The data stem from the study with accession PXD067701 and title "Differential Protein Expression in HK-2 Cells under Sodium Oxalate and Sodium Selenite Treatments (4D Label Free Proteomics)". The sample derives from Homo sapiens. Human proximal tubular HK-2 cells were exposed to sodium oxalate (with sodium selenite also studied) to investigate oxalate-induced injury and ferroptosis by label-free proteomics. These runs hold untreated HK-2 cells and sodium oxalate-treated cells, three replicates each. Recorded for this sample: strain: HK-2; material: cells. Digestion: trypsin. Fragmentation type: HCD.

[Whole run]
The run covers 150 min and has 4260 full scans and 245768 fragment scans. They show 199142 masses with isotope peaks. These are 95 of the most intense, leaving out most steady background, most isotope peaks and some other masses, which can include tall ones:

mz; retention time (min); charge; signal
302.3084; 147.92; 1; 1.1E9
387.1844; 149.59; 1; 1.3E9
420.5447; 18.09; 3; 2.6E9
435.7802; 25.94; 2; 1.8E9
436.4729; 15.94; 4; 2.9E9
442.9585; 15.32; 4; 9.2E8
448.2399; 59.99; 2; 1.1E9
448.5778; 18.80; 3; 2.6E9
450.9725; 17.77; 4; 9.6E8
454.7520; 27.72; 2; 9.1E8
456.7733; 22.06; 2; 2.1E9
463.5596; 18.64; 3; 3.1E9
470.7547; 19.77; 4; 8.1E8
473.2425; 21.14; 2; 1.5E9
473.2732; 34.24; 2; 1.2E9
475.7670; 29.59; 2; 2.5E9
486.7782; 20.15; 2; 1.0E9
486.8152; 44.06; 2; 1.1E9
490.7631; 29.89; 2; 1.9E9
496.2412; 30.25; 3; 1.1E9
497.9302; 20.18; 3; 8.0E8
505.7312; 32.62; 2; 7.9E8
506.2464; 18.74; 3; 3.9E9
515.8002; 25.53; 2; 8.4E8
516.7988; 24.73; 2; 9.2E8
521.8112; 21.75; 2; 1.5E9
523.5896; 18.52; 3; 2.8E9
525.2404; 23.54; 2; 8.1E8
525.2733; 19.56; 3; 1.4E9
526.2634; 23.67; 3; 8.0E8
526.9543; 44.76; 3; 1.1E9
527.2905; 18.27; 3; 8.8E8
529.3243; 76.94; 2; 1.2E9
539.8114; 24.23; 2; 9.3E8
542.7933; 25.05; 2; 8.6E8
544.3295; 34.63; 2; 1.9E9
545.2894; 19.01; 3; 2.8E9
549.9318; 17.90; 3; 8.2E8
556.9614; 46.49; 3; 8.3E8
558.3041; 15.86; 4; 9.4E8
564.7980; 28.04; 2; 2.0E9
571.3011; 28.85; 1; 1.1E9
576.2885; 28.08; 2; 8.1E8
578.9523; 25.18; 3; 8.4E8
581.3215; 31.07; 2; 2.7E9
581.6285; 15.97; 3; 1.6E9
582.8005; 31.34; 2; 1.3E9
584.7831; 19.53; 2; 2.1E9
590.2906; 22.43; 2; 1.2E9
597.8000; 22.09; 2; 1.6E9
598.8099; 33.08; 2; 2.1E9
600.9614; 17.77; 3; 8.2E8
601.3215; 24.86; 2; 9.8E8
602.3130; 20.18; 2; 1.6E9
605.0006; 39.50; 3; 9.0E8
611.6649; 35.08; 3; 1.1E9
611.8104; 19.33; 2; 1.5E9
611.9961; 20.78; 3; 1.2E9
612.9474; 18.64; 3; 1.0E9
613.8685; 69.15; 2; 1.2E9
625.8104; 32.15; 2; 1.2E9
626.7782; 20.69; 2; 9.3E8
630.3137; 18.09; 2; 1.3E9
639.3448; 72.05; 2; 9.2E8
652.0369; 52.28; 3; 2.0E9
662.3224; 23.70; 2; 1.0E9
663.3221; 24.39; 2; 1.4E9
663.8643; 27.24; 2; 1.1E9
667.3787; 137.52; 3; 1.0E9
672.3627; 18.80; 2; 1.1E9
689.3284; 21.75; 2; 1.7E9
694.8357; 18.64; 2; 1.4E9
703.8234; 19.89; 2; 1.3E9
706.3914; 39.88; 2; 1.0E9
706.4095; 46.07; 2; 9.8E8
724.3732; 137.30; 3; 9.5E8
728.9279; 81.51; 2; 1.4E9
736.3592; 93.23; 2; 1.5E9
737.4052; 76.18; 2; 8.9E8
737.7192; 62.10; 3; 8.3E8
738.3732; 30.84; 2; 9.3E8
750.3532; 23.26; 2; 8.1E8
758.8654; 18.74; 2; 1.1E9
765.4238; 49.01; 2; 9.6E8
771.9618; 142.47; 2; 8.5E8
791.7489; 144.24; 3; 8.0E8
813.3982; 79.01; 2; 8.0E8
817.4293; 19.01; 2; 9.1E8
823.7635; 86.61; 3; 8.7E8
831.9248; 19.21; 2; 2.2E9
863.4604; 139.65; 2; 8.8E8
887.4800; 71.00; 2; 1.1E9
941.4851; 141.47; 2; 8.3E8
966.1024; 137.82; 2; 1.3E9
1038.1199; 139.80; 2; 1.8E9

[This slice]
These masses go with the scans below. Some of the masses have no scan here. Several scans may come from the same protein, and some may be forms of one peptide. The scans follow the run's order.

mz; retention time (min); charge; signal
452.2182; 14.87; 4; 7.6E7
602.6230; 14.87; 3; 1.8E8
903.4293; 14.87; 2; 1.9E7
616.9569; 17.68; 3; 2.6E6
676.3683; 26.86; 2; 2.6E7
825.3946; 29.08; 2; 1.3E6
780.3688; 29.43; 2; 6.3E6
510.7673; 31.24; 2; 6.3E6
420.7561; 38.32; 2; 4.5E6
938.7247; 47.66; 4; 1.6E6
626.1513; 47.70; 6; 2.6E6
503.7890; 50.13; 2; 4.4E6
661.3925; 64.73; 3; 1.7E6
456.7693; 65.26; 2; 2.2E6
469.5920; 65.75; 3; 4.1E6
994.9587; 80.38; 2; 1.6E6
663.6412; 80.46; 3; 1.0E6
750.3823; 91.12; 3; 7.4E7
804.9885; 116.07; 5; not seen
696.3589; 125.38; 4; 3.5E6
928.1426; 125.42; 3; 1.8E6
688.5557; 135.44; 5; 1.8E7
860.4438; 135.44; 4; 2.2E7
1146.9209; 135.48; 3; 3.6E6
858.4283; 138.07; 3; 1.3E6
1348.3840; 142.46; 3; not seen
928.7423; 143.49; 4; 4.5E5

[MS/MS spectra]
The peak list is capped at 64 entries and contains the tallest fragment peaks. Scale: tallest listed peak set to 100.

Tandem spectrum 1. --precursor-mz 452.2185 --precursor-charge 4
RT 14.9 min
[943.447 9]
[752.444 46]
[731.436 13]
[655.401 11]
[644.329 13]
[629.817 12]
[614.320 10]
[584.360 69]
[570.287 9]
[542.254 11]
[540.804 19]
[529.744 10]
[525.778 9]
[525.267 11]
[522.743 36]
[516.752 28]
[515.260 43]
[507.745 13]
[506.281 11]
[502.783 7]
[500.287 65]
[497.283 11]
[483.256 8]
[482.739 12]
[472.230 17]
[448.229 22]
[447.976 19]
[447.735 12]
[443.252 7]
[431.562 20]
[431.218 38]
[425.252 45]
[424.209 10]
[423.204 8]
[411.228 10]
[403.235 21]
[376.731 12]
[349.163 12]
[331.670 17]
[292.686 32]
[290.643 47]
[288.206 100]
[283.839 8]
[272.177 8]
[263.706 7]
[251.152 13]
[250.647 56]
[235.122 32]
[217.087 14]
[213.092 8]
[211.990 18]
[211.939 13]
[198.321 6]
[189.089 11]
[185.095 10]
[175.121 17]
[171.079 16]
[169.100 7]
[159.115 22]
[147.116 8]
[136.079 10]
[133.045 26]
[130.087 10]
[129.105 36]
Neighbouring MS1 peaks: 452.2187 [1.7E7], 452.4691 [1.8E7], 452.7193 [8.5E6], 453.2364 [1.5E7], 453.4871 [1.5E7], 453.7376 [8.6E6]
Peptide: HPSKPDPSGEC[+57.0215]NPDLR
Confidence: 0.90
From: Histone-binding protein RBBP4 (RBBP4, Q09028)
Marked peaks:
133.045 immonium C(cam)
175.121 y1
235.122 b2
250.647 y4^2
288.206 y2
331.670 b6^2
403.235 y3
483.256 y4-17
500.287 y4
507.745 b10-18^2
516.752 b10^2
644.329 b6-18

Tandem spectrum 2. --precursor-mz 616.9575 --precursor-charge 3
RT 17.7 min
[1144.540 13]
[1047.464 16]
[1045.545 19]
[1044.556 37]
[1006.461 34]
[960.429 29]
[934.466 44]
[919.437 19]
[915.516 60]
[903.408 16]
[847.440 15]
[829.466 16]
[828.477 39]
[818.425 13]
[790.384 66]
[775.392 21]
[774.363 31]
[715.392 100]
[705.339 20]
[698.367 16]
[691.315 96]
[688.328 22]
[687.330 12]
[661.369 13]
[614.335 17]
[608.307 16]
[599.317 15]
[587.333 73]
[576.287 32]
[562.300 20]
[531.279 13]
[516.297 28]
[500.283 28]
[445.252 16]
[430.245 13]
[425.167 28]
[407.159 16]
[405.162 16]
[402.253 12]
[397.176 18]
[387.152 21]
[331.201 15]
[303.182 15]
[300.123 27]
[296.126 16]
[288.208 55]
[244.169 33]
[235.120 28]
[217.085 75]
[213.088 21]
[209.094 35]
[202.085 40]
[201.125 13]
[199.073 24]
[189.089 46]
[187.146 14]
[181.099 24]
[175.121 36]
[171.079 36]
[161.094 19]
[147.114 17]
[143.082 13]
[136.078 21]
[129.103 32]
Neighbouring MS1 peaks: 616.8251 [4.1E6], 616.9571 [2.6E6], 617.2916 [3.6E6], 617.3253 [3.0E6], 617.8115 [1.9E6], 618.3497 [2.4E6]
Relative to scan 1, this peptide measures about 43.01 Da heavier. Shared peaks include scan 1's b2, y1, y2 and y4.
Peptide: HPSK[+43.0058]PDPSGEC[+57.0215]NPDLR
Confidence: 0.70
Also possible: [+43.0058]-HPSKPDPSGEC[+57.0215]NPDLR (confidence 0.05); something else (confidence 0.25)
Positional isomers that this scan does not fully resolve.
From: Histone-binding protein RBBP4 (RBBP4, Q09028), if the peptide is right
Marked peaks (best match):
175.121 y1
235.120 b2
288.208 y2
500.283 y4
614.335 y5
687.330 b6-18
705.339 b6
774.363 y6
903.408 y7
960.429 y8
1047.464 y9

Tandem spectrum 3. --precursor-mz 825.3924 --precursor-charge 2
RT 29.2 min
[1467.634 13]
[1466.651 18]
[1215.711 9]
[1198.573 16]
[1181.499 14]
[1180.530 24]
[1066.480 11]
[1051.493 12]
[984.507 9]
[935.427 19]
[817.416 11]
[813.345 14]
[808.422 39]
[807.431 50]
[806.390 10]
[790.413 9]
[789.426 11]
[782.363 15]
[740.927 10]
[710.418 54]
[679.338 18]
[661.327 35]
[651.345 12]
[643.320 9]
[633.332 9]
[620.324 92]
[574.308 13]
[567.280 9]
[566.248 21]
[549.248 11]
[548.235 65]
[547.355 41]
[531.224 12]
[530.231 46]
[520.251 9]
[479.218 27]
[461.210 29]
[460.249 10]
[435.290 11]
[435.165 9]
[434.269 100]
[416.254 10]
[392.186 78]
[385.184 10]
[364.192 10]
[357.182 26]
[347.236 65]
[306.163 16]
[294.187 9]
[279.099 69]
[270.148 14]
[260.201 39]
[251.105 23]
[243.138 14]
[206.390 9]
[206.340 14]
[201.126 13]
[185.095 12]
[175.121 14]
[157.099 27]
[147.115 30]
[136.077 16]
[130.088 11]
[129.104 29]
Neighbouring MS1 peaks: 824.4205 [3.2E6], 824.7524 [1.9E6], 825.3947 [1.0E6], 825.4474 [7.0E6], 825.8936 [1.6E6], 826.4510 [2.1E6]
Peptide: IENLNMEADPGQYR
Confidence: 0.90
From: Basigin (BSG, P35613)
Marked peaks:
136.077 immonium Y
175.121 y1
243.138 b2
357.182 b3
567.280 b5-17
620.324 y5
806.390 y7
935.427 y8
1066.480 y9
1180.530 y10

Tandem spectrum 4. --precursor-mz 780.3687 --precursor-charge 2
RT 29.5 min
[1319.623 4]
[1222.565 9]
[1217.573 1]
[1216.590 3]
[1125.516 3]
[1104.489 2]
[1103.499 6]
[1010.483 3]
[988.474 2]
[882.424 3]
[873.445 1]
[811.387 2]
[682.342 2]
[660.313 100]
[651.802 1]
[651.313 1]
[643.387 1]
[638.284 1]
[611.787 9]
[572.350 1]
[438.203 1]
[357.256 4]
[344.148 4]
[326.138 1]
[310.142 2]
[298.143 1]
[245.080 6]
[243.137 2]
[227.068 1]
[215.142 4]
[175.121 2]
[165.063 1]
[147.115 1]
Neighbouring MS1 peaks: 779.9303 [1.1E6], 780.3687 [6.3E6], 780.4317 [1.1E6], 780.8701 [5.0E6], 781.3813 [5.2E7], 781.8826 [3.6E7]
Peptide: EDVLDDDDAGSAPLK
Confidence: 0.99
From: Basigin (BSG, P35613)
Marked peaks:
147.115 y1
227.068 b2-18
245.080 b2
326.138 b3-18
344.148 b3
357.256 y3
572.350 y6
643.387 y7
873.445 y9
988.474 y10
1103.499 y11
1216.590 y12

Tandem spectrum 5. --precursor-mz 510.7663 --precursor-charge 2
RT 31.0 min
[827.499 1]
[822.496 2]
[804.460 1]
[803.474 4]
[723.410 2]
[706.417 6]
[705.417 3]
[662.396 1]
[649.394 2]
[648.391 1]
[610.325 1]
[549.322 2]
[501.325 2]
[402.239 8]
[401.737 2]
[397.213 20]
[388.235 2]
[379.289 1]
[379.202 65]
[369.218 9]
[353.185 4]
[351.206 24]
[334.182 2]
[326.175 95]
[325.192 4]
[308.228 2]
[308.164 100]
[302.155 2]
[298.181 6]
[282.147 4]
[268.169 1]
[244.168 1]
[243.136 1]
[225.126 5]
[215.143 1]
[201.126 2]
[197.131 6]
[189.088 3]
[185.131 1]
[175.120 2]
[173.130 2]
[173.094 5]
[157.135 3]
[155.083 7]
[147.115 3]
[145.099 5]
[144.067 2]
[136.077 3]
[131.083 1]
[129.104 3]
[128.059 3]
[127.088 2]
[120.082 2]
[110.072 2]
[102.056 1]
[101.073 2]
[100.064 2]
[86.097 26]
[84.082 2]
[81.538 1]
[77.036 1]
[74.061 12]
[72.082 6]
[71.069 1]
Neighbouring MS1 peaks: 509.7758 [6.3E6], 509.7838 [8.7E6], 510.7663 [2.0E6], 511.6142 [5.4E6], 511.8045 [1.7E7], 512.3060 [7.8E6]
Peptide: DDQIFLNR
Confidence: 0.45
Also possible: something else (confidence 0.55)
From: Regulatory-associated protein of mTOR (RPTOR, Q8N122), if the peptide is right
Marked peaks:
86.097 immonium L/I
120.082 immonium F
175.120 y1
402.239 y3
549.322 y4
662.396 y5

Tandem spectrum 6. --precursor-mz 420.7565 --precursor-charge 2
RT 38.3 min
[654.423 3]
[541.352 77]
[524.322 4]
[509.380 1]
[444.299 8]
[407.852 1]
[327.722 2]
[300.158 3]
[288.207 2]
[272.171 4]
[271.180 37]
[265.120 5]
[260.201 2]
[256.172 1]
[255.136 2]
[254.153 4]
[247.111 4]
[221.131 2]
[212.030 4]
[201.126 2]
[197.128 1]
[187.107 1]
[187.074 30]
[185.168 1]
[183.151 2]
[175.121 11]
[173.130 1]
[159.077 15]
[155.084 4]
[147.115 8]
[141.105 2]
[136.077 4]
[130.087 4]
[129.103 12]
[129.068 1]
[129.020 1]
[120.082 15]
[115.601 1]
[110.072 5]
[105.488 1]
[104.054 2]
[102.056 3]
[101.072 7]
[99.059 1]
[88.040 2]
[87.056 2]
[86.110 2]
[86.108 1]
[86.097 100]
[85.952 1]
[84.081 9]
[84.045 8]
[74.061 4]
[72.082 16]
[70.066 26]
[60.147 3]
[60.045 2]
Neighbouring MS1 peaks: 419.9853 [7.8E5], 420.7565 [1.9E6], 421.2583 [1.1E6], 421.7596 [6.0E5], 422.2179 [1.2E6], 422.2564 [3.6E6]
Peptide: DALPGVLR
Confidence: 0.95
From: Leucine--tRNA ligase, mitochondrial (LARS2, Q15031)
Marked peaks:
70.066 immonium P
72.082 immonium V
86.097 immonium L/I
88.040 a1
155.084 internal PG
159.077 a2
175.121 y1
187.074 b2
254.153 internal PGV
271.180 y5^2
288.207 y2
300.158 b3
327.722 y6^2
444.299 y4
524.322 y5-17
541.352 y5

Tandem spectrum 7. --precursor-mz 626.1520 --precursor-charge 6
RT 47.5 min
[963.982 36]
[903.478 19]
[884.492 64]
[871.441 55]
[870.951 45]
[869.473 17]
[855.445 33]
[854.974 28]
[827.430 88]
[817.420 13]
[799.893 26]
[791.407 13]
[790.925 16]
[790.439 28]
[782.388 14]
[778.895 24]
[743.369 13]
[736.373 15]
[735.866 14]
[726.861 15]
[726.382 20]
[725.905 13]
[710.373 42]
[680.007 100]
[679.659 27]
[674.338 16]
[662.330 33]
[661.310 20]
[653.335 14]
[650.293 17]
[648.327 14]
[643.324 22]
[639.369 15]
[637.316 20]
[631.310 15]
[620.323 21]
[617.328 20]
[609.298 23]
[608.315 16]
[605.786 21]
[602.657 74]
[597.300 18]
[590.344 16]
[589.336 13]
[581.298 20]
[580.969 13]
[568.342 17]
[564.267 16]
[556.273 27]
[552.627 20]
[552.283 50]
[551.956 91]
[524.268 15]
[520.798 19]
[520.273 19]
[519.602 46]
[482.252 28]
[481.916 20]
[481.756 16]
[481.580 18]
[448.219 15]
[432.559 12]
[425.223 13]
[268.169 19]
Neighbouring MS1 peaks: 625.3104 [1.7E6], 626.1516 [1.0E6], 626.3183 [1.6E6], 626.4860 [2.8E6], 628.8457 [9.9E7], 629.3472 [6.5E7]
Peptide: LHSFESHKDEIFQVQWSPHNETILASSGTDRR
Confidence: 0.90
From: Histone-binding protein RBBP4 (RBBP4, Q09028)
Marked peaks:
425.223 y8^2
481.756 y9^2
519.602 y14^3
551.956 y15^3
580.969 y16^3
581.298 y16^3 M+1
605.786 b10^2
609.298 b15^3
653.335 b11-18^2
662.330 b11^2
674.338 y6-17
710.373 y13^2
726.861 b12-18^2
735.866 b12^2
736.373 b12^2 M+1
778.895 y14^2
799.893 b13^2
827.430 y15^2
870.951 y16^2
963.982 y17^2

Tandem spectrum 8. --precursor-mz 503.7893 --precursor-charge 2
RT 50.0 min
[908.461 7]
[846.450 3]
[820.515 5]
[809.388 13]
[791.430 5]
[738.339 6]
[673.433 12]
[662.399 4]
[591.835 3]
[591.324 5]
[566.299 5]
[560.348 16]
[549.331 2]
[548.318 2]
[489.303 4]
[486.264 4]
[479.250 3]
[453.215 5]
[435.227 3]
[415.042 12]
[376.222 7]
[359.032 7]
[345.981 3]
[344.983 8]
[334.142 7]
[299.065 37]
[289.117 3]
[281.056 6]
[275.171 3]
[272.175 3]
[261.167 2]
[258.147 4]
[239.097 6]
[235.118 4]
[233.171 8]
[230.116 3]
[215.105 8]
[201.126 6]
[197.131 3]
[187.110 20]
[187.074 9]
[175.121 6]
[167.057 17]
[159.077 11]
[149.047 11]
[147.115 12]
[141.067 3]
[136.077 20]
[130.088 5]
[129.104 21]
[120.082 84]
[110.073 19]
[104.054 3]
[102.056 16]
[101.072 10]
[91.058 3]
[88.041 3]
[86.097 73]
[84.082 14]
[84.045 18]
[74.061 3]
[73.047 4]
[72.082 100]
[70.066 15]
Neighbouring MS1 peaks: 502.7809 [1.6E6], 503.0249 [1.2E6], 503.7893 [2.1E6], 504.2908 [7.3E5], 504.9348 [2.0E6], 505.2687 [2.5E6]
Peptide: DAFLALTQK
Confidence: 0.98
From: Leucine--tRNA ligase, mitochondrial (LARS2, Q15031)
Marked peaks:
74.061 immonium T
84.045 immonium Q-17
84.082 immonium K-17
86.097 immonium L/I
88.041 a1
101.072 immonium Q
120.082 immonium F
129.104 y1-18
130.088 y1-17
147.115 y1
159.077 a2
187.074 b2
258.147 y2-17
275.171 y2
334.142 b3
376.222 y3
489.303 y4
560.348 y5
673.433 y6
820.515 y7

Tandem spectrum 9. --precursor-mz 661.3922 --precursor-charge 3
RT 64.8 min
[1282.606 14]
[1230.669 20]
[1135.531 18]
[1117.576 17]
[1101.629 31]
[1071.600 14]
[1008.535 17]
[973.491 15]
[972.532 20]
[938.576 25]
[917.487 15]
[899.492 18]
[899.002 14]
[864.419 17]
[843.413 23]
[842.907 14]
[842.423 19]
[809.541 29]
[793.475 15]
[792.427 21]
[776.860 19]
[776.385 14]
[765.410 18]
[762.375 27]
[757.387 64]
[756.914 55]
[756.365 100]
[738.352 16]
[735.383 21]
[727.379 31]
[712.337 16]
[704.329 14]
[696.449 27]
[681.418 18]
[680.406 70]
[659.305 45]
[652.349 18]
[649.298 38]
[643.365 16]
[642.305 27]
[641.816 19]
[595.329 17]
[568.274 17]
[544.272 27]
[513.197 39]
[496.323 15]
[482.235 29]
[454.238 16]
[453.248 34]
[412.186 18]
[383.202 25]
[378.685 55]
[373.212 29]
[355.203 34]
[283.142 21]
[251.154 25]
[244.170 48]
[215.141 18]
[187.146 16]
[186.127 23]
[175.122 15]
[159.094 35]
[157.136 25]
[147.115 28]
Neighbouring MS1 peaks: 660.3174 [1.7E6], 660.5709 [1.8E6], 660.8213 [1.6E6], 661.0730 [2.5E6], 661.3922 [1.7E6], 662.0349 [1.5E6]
Peptide: GKLEEAHPTLIIPPLPEK
Confidence: 0.90
From: Sorting nexin-7 (SNX7, Q9UNH6)
Marked peaks:
147.115 y1
186.127 b2
355.203 y3-18
373.212 y3
383.202 b7^2
595.329 b11^2
643.365 b12-17^2
680.406 y6
765.410 b7
793.475 y7
899.002 y16^2

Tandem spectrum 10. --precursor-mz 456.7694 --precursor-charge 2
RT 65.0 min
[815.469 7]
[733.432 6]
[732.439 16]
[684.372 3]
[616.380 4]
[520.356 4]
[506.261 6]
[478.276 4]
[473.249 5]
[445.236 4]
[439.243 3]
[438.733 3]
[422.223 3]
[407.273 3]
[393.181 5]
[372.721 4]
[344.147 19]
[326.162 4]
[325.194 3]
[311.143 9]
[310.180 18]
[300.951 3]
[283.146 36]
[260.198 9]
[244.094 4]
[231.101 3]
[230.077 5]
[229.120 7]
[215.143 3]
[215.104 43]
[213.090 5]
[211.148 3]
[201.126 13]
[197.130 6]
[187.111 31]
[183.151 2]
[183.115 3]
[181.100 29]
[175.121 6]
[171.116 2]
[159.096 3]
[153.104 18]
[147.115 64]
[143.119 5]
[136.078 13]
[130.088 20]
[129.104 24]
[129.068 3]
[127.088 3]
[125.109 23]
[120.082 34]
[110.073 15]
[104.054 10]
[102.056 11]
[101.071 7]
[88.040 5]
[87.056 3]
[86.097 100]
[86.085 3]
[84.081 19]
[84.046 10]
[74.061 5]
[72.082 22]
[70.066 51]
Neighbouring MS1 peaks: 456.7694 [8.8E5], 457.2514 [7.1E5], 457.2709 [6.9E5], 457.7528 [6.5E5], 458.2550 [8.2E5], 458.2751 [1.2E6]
Peptide: TQYLFIK
Confidence: 0.90
From: Leucine--tRNA ligase, mitochondrial (LARS2, Q15031)
Marked peaks:
74.061 a1
84.046 immonium Q-17
84.081 immonium K-17
86.097 immonium L/I
101.071 immonium Q
120.082 immonium F
129.104 y1-18
130.088 y1-17
136.078 immonium Y
147.115 y1
213.090 b2-17
260.198 y2
393.181 b3
407.273 y3
506.261 b4
520.356 y4

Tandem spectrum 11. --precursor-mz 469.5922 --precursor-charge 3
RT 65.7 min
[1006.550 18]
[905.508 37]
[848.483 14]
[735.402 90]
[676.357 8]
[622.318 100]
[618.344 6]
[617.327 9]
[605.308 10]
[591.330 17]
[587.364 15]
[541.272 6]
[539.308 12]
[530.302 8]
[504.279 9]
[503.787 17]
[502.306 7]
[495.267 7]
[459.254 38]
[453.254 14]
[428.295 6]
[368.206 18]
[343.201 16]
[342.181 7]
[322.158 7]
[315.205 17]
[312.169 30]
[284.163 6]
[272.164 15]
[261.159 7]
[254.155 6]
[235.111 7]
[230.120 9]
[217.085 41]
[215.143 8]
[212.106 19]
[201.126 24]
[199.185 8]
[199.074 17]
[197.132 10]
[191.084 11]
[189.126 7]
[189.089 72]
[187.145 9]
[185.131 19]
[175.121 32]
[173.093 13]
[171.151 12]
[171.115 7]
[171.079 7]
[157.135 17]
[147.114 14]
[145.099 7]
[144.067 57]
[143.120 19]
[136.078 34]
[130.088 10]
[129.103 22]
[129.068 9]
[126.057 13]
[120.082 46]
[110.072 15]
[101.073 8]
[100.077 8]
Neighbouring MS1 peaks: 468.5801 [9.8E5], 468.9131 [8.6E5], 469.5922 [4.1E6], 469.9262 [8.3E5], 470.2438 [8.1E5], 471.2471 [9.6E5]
Peptide: DTLATGIIYFHR
Confidence: 0.99
From: Cyclin-K (CCNK, O75909)
Marked peaks:
110.072 immonium H
120.082 immonium F
136.078 immonium Y
143.120 internal GI-28
145.099 internal AT-28
157.135 internal LA-28
171.115 internal GI
173.093 internal AT
175.121 y1
185.131 internal LA
187.145 internal TL-28
189.089 a2
197.132 internal TL-18
199.074 b2-18
215.143 internal TL
217.085 b2
254.155 internal TGI-18
272.164 internal TGI
343.201 internal LATG
368.206 y5^2
453.254 y7^2
459.254 y3
495.267 y8-17^2
503.787 y8^2
530.302 y9-18^2
539.308 y9^2
541.272 b6-18
622.318 y4
735.402 y5
848.483 y6
905.508 y7
1006.550 y8

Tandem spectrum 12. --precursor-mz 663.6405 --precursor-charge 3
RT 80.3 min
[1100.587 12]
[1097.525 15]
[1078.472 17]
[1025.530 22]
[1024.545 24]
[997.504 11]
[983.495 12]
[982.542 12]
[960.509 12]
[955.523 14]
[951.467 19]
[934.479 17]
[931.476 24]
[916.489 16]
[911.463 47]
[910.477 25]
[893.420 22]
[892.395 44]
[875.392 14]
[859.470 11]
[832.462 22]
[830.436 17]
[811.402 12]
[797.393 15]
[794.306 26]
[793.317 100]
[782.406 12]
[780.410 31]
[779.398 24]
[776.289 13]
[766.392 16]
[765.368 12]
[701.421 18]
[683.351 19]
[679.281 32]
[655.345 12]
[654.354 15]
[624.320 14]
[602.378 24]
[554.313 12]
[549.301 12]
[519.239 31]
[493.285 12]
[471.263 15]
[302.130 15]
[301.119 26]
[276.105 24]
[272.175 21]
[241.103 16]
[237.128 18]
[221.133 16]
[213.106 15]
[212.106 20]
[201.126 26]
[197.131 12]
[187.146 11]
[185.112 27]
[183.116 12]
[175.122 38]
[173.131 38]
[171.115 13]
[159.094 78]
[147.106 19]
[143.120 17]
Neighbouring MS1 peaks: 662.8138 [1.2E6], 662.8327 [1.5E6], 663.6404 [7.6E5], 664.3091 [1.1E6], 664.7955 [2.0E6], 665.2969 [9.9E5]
Peptide: GGPPLAMASEWVNC[+57.0215]SC[+57.0215]PR
Confidence: 0.99
From: Leucine--tRNA ligase, mitochondrial (LARS2, Q15031)
Marked peaks:
159.094 immonium W
175.122 y1
212.106 b3
272.175 y2
493.285 b6
519.239 y4
624.320 b7
679.281 y5
776.289 y6-17
782.406 b9
793.317 y6
892.395 y7
1078.472 y8
1097.525 b11

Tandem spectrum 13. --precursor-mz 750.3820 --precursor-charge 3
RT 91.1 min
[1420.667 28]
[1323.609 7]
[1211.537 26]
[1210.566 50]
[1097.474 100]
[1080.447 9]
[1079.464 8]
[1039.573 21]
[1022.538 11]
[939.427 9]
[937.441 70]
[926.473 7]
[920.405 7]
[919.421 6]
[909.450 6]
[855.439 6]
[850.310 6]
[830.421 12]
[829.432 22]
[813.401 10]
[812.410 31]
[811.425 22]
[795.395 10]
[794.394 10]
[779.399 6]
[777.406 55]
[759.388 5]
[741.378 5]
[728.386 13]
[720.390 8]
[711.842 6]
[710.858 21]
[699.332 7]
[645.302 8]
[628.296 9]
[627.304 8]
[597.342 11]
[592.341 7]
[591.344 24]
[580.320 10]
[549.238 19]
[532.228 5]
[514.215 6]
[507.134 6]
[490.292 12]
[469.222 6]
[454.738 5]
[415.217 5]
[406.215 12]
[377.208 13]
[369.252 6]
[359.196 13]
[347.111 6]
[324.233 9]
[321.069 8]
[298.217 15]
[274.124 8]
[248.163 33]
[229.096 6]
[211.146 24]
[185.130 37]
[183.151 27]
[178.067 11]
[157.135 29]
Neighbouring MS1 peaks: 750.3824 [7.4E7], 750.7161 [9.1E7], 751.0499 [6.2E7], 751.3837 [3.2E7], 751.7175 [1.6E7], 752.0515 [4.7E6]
Peptide: no reliable match

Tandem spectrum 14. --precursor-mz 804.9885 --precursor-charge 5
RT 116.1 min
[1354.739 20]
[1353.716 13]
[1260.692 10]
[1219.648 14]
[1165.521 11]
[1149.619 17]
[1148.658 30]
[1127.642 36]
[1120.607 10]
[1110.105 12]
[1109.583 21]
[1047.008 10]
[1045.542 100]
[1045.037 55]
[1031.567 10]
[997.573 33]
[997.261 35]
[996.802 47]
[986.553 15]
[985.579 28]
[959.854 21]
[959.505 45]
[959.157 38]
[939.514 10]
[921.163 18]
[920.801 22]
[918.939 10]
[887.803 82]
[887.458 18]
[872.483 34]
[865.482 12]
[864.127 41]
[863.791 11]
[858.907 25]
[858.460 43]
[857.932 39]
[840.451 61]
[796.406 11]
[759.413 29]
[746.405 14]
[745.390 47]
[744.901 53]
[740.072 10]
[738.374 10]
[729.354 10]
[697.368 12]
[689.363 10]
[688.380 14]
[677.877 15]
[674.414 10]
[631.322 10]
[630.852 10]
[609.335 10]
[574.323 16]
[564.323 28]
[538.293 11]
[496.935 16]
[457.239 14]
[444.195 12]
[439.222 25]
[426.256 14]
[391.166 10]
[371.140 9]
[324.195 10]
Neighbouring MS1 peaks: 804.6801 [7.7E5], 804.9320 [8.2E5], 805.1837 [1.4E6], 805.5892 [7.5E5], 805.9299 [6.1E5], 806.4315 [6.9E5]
Peptide: TEFKVDSDDQWGEYSC[+57.0215]VFLPEPMGTANIQLHGPPR
Confidence: 0.60
Also possible: something else (confidence 0.40)
From: Basigin (BSG, P35613), if the peptide is right
Marked peaks:
426.256 y4
496.935 y14^3
630.852 y12^2
744.901 y14^2
745.390 y20^3
1165.521 b10
1260.692 y12

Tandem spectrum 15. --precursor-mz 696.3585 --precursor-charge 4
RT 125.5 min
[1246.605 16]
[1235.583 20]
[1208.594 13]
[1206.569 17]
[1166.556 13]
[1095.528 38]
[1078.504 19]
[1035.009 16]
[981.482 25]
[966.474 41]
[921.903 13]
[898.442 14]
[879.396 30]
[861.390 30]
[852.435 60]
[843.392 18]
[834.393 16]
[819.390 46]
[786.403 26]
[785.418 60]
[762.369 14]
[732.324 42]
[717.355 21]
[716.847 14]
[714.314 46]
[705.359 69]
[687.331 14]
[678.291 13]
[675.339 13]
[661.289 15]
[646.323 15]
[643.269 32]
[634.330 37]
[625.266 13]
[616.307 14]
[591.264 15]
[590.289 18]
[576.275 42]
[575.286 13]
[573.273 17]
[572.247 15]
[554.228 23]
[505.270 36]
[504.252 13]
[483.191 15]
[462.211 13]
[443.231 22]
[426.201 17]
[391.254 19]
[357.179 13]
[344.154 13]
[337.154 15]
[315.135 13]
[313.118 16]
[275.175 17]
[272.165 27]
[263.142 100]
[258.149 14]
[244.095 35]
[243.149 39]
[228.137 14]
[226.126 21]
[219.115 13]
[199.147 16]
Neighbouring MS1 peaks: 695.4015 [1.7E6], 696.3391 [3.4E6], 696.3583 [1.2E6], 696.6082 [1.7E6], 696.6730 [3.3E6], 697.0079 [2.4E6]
Peptide: TAVVEDVSWHLLHESLFGSVADDQK
Confidence: 0.90
From: Histone-binding protein RBBP4 (RBBP4, Q09028)
Marked peaks:
258.149 y2-17
272.165 b3
275.175 y2
575.286 y11-17^2
576.275 y5
675.339 y6
716.847 y13^2
717.355 y13^2 M+1
762.369 y7
819.390 y8
852.435 b15^2
898.442 y16^2
966.474 y9
1035.009 y18^2
1166.556 y11
1206.569 y21^2

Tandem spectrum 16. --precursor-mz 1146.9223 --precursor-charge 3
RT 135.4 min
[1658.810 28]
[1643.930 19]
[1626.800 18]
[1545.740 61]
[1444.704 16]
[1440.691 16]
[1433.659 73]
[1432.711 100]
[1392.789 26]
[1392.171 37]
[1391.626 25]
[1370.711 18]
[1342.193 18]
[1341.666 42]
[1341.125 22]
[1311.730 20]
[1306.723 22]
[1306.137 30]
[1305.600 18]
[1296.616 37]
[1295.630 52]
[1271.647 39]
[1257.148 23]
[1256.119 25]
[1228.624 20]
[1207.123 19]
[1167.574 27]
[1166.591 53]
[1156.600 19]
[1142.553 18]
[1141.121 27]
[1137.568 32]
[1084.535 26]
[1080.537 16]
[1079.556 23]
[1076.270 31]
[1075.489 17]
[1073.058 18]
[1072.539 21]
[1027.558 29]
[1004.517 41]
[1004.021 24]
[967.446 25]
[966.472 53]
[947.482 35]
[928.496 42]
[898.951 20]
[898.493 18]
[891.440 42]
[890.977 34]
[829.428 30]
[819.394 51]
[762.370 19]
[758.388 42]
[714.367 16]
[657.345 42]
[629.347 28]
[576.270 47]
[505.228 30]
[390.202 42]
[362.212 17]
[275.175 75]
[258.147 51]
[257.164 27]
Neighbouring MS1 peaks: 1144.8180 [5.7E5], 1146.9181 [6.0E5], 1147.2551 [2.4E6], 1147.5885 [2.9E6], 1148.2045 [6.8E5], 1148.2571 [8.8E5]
Compared with scan 15, this peptide measures about 656.34 Da heavier. Recurring here: scan 15's y2, y5, y7, y8 and y9. Shifted by that mass: that scan's b3 to 928.496 (b9 here).
Peptide: TIFTGHTAVVEDVSWHLLHESLFGSVADDQK
Confidence: 0.99
From: Histone-binding protein RBBP4 (RBBP4, Q09028)
Marked peaks:
257.164 y2-18
258.147 y2-17
275.175 y2
362.212 b3
390.202 y3
505.228 y4
576.270 y5
629.347 a6
657.345 b6
758.388 b7
762.370 y7
819.394 y8
829.428 b8
928.496 b9
947.482 b17^2
966.472 y9
1004.021 b18^2
1004.517 b18^2 M+1
1027.558 b10
1072.539 b19^2
1079.556 y10
1084.535 y19^2
1156.600 b11
1166.591 y11
1256.119 y22^2
1271.647 b12
1295.630 y12
1296.616 y23-18^2
1370.711 b13
1432.711 y13
1545.740 y14
1658.810 y15

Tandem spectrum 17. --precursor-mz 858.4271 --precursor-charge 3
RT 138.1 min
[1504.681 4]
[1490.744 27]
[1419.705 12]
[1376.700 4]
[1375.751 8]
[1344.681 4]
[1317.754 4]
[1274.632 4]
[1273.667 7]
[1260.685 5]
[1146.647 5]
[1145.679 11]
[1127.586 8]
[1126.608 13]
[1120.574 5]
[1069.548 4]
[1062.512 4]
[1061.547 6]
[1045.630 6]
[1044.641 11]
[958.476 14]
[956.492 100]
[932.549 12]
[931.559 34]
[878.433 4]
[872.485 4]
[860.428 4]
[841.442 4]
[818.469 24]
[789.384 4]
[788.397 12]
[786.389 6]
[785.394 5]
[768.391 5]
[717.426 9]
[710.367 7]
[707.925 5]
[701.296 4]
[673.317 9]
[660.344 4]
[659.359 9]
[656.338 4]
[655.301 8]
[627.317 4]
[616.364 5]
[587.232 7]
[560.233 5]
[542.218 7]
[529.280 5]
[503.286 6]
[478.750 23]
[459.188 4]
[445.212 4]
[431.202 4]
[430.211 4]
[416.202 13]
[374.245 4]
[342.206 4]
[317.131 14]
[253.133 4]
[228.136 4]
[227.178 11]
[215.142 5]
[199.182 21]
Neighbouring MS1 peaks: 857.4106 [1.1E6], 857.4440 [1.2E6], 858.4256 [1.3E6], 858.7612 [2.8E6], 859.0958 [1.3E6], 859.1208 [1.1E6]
Peptide: GMQVINPMGWDAFGLPAENAAVER
Confidence: 0.90
From: Leucine--tRNA ligase, mitochondrial (LARS2, Q15031)
Marked peaks:
317.131 b3
416.202 b4
430.211 y8^2
478.750 y9^2
529.280 b5
587.232 internal PMGWD
659.359 y6
788.397 y7
956.492 y9
1069.548 y10
1120.574 y21-17^2
1126.608 y11
1273.667 y12
1344.681 y13
1504.681 b14
Probably co-isolated: ILDDDTIITTLENLK (2+), giving b2 227.178, b3 342.206, y3 374.245, y4 503.286, y6 717.426, y7 818.469, y8 931.559, y9 1044.641, y12 1375.751

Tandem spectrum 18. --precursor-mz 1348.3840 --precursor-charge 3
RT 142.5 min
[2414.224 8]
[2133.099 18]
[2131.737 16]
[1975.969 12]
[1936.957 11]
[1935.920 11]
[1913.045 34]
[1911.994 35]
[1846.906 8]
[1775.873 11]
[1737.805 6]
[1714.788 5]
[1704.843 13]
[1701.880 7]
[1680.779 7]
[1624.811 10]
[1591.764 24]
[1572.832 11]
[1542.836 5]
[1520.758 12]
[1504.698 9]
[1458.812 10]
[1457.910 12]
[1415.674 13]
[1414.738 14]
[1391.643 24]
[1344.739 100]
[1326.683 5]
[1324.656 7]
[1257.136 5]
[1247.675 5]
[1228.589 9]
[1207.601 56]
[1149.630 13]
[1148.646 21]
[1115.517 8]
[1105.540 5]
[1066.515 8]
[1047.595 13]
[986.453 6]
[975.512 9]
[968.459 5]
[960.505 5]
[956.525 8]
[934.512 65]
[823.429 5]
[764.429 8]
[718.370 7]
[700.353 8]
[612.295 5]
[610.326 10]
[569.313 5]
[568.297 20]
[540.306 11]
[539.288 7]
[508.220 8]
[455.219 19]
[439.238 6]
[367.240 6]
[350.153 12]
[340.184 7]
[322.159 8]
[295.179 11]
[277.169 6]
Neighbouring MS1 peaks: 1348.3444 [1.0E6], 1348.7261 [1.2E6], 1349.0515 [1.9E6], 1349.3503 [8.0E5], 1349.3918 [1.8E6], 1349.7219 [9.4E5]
Peptide: YWGTPIPIVHC[+57.0215]PVC[+57.0215]GPTPVPLEDLPVTLPNIASFTGK
Confidence: 0.99
From: Leucine--tRNA ligase, mitochondrial (LARS2, Q15031)
Marked peaks:
322.159 a2
340.184 internal PLE
350.153 b2
508.220 b4
539.288 y5
568.297 internal PLEDL
610.326 y6
700.353 b6-18
718.370 b6
934.512 y9
956.525 y18^2
968.459 b17^2
1047.595 y10
1066.515 b19^2
1148.646 y11
1247.675 y12
1324.656 b11
1344.739 y13
1520.758 b13
1572.832 y15
1680.779 b14
1701.880 y16
1737.805 b15
1911.994 b35-17^2
1935.920 b17

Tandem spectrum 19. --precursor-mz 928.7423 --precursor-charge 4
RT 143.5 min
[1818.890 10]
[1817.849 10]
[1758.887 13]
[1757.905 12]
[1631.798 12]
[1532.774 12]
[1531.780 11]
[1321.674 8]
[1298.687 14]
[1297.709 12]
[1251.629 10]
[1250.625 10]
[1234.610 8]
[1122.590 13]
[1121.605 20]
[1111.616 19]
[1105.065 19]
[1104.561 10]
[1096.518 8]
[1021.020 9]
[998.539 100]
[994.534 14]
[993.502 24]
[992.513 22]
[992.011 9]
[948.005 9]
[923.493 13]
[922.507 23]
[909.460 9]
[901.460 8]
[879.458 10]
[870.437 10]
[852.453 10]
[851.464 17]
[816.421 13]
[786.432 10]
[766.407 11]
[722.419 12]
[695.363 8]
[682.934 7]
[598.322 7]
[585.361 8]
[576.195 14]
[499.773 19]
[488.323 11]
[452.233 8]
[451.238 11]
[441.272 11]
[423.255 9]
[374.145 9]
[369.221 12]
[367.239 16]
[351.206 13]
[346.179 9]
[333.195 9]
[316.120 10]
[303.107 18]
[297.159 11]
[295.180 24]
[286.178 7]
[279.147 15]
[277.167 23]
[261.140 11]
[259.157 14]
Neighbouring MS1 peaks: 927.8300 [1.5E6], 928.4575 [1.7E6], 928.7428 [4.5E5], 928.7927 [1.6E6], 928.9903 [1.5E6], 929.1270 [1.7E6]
Peptide: TPFLYDLVMTHALEWPSLTAQWLPDVTRPEGK
Confidence: 0.90
From: Histone-binding protein RBBP4 (RBBP4, Q09028)
Marked peaks:
286.178 internal LTA
346.179 b3
451.238 y8^2
499.773 y9^2
598.322 internal PSLTAQ
786.432 y7
816.421 b14^2
901.460 y8
909.460 b15^2
948.005 y17^2
992.513 y26^3
998.539 y9
1111.616 y10
1297.709 y11
1631.798 b14

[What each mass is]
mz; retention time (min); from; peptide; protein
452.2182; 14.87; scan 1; HPSKPDPSGEC[+57.0215]NPDLR; RBBP4
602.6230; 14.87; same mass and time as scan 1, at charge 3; HPSKPDPSGEC[+57.0215]NPDLR; RBBP4
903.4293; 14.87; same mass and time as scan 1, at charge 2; HPSKPDPSGEC[+57.0215]NPDLR; RBBP4
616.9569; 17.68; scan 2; HPSK[+43.0058]PDPSGEC[+57.0215]NPDLR (uncertain); RBBP4, if the peptide is right
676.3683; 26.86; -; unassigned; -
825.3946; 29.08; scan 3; IENLNMEADPGQYR; BSG
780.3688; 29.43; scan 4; EDVLDDDDAGSAPLK; BSG
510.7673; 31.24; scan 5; DDQIFLNR (only a guess); RPTOR, if the peptide is right
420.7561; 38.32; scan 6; DALPGVLR; LARS2
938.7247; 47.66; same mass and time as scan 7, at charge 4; LHSFESHKDEIFQVQWSPHNETILASSGTDRR; RBBP4
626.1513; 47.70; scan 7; LHSFESHKDEIFQVQWSPHNETILASSGTDRR; RBBP4
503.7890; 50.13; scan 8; DAFLALTQK; LARS2
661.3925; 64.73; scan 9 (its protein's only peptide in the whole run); GKLEEAHPTLIIPPLPEK; SNX7 (rests on one peptide)
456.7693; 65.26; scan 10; TQYLFIK; LARS2
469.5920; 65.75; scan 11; DTLATGIIYFHR; CCNK
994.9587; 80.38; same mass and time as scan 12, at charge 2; GGPPLAMASEWVNC[+57.0215]SC[+57.0215]PR; LARS2
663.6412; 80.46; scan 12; GGPPLAMASEWVNC[+57.0215]SC[+57.0215]PR; LARS2
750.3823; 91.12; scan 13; unassigned; -
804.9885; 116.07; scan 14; TEFKVDSDDQWGEYSC[+57.0215]VFLPEPMGTANIQLHGPPR (uncertain); BSG, if the peptide is right
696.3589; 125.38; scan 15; TAVVEDVSWHLLHESLFGSVADDQK; RBBP4
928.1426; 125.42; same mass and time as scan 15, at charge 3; TAVVEDVSWHLLHESLFGSVADDQK; RBBP4
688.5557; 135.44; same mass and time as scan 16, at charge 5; TIFTGHTAVVEDVSWHLLHESLFGSVADDQK; RBBP4
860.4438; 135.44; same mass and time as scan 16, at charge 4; TIFTGHTAVVEDVSWHLLHESLFGSVADDQK; RBBP4
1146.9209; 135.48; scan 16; TIFTGHTAVVEDVSWHLLHESLFGSVADDQK; RBBP4
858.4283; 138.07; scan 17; GMQVINPMGWDAFGLPAENAAVER; LARS2
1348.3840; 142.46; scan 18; YWGTPIPIVHC[+57.0215]PVC[+57.0215]GPTPVPLEDLPVTLPNIASFTGK; LARS2
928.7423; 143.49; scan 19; TPFLYDLVMTHALEWPSLTAQWLPDVTRPEGK; RBBP4

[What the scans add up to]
- Scans 1, 7, 15, 16 and 19: 5 peptides of Histone-binding protein RBBP4 (RBBP4, Q09028). These scans cover residues 28-59, 157-172, 221-251 and 310-341 of its 425 residues. Scan 2 may belong here too.
- Scans 3 and 4: 2 peptides of Basigin (BSG, P35613). These scans cover residues 287-300 and 352-366 of its 385 residues. Scan 14 may belong here too.
- Scans 6, 8, 10, 12, 17 and 18: 6 peptides of Leucine--tRNA ligase, mitochondrial (LARS2, Q15031). These scans cover residues 119-142, 185-191, 421-429, 454-508 and 683-690 of its 903 residues.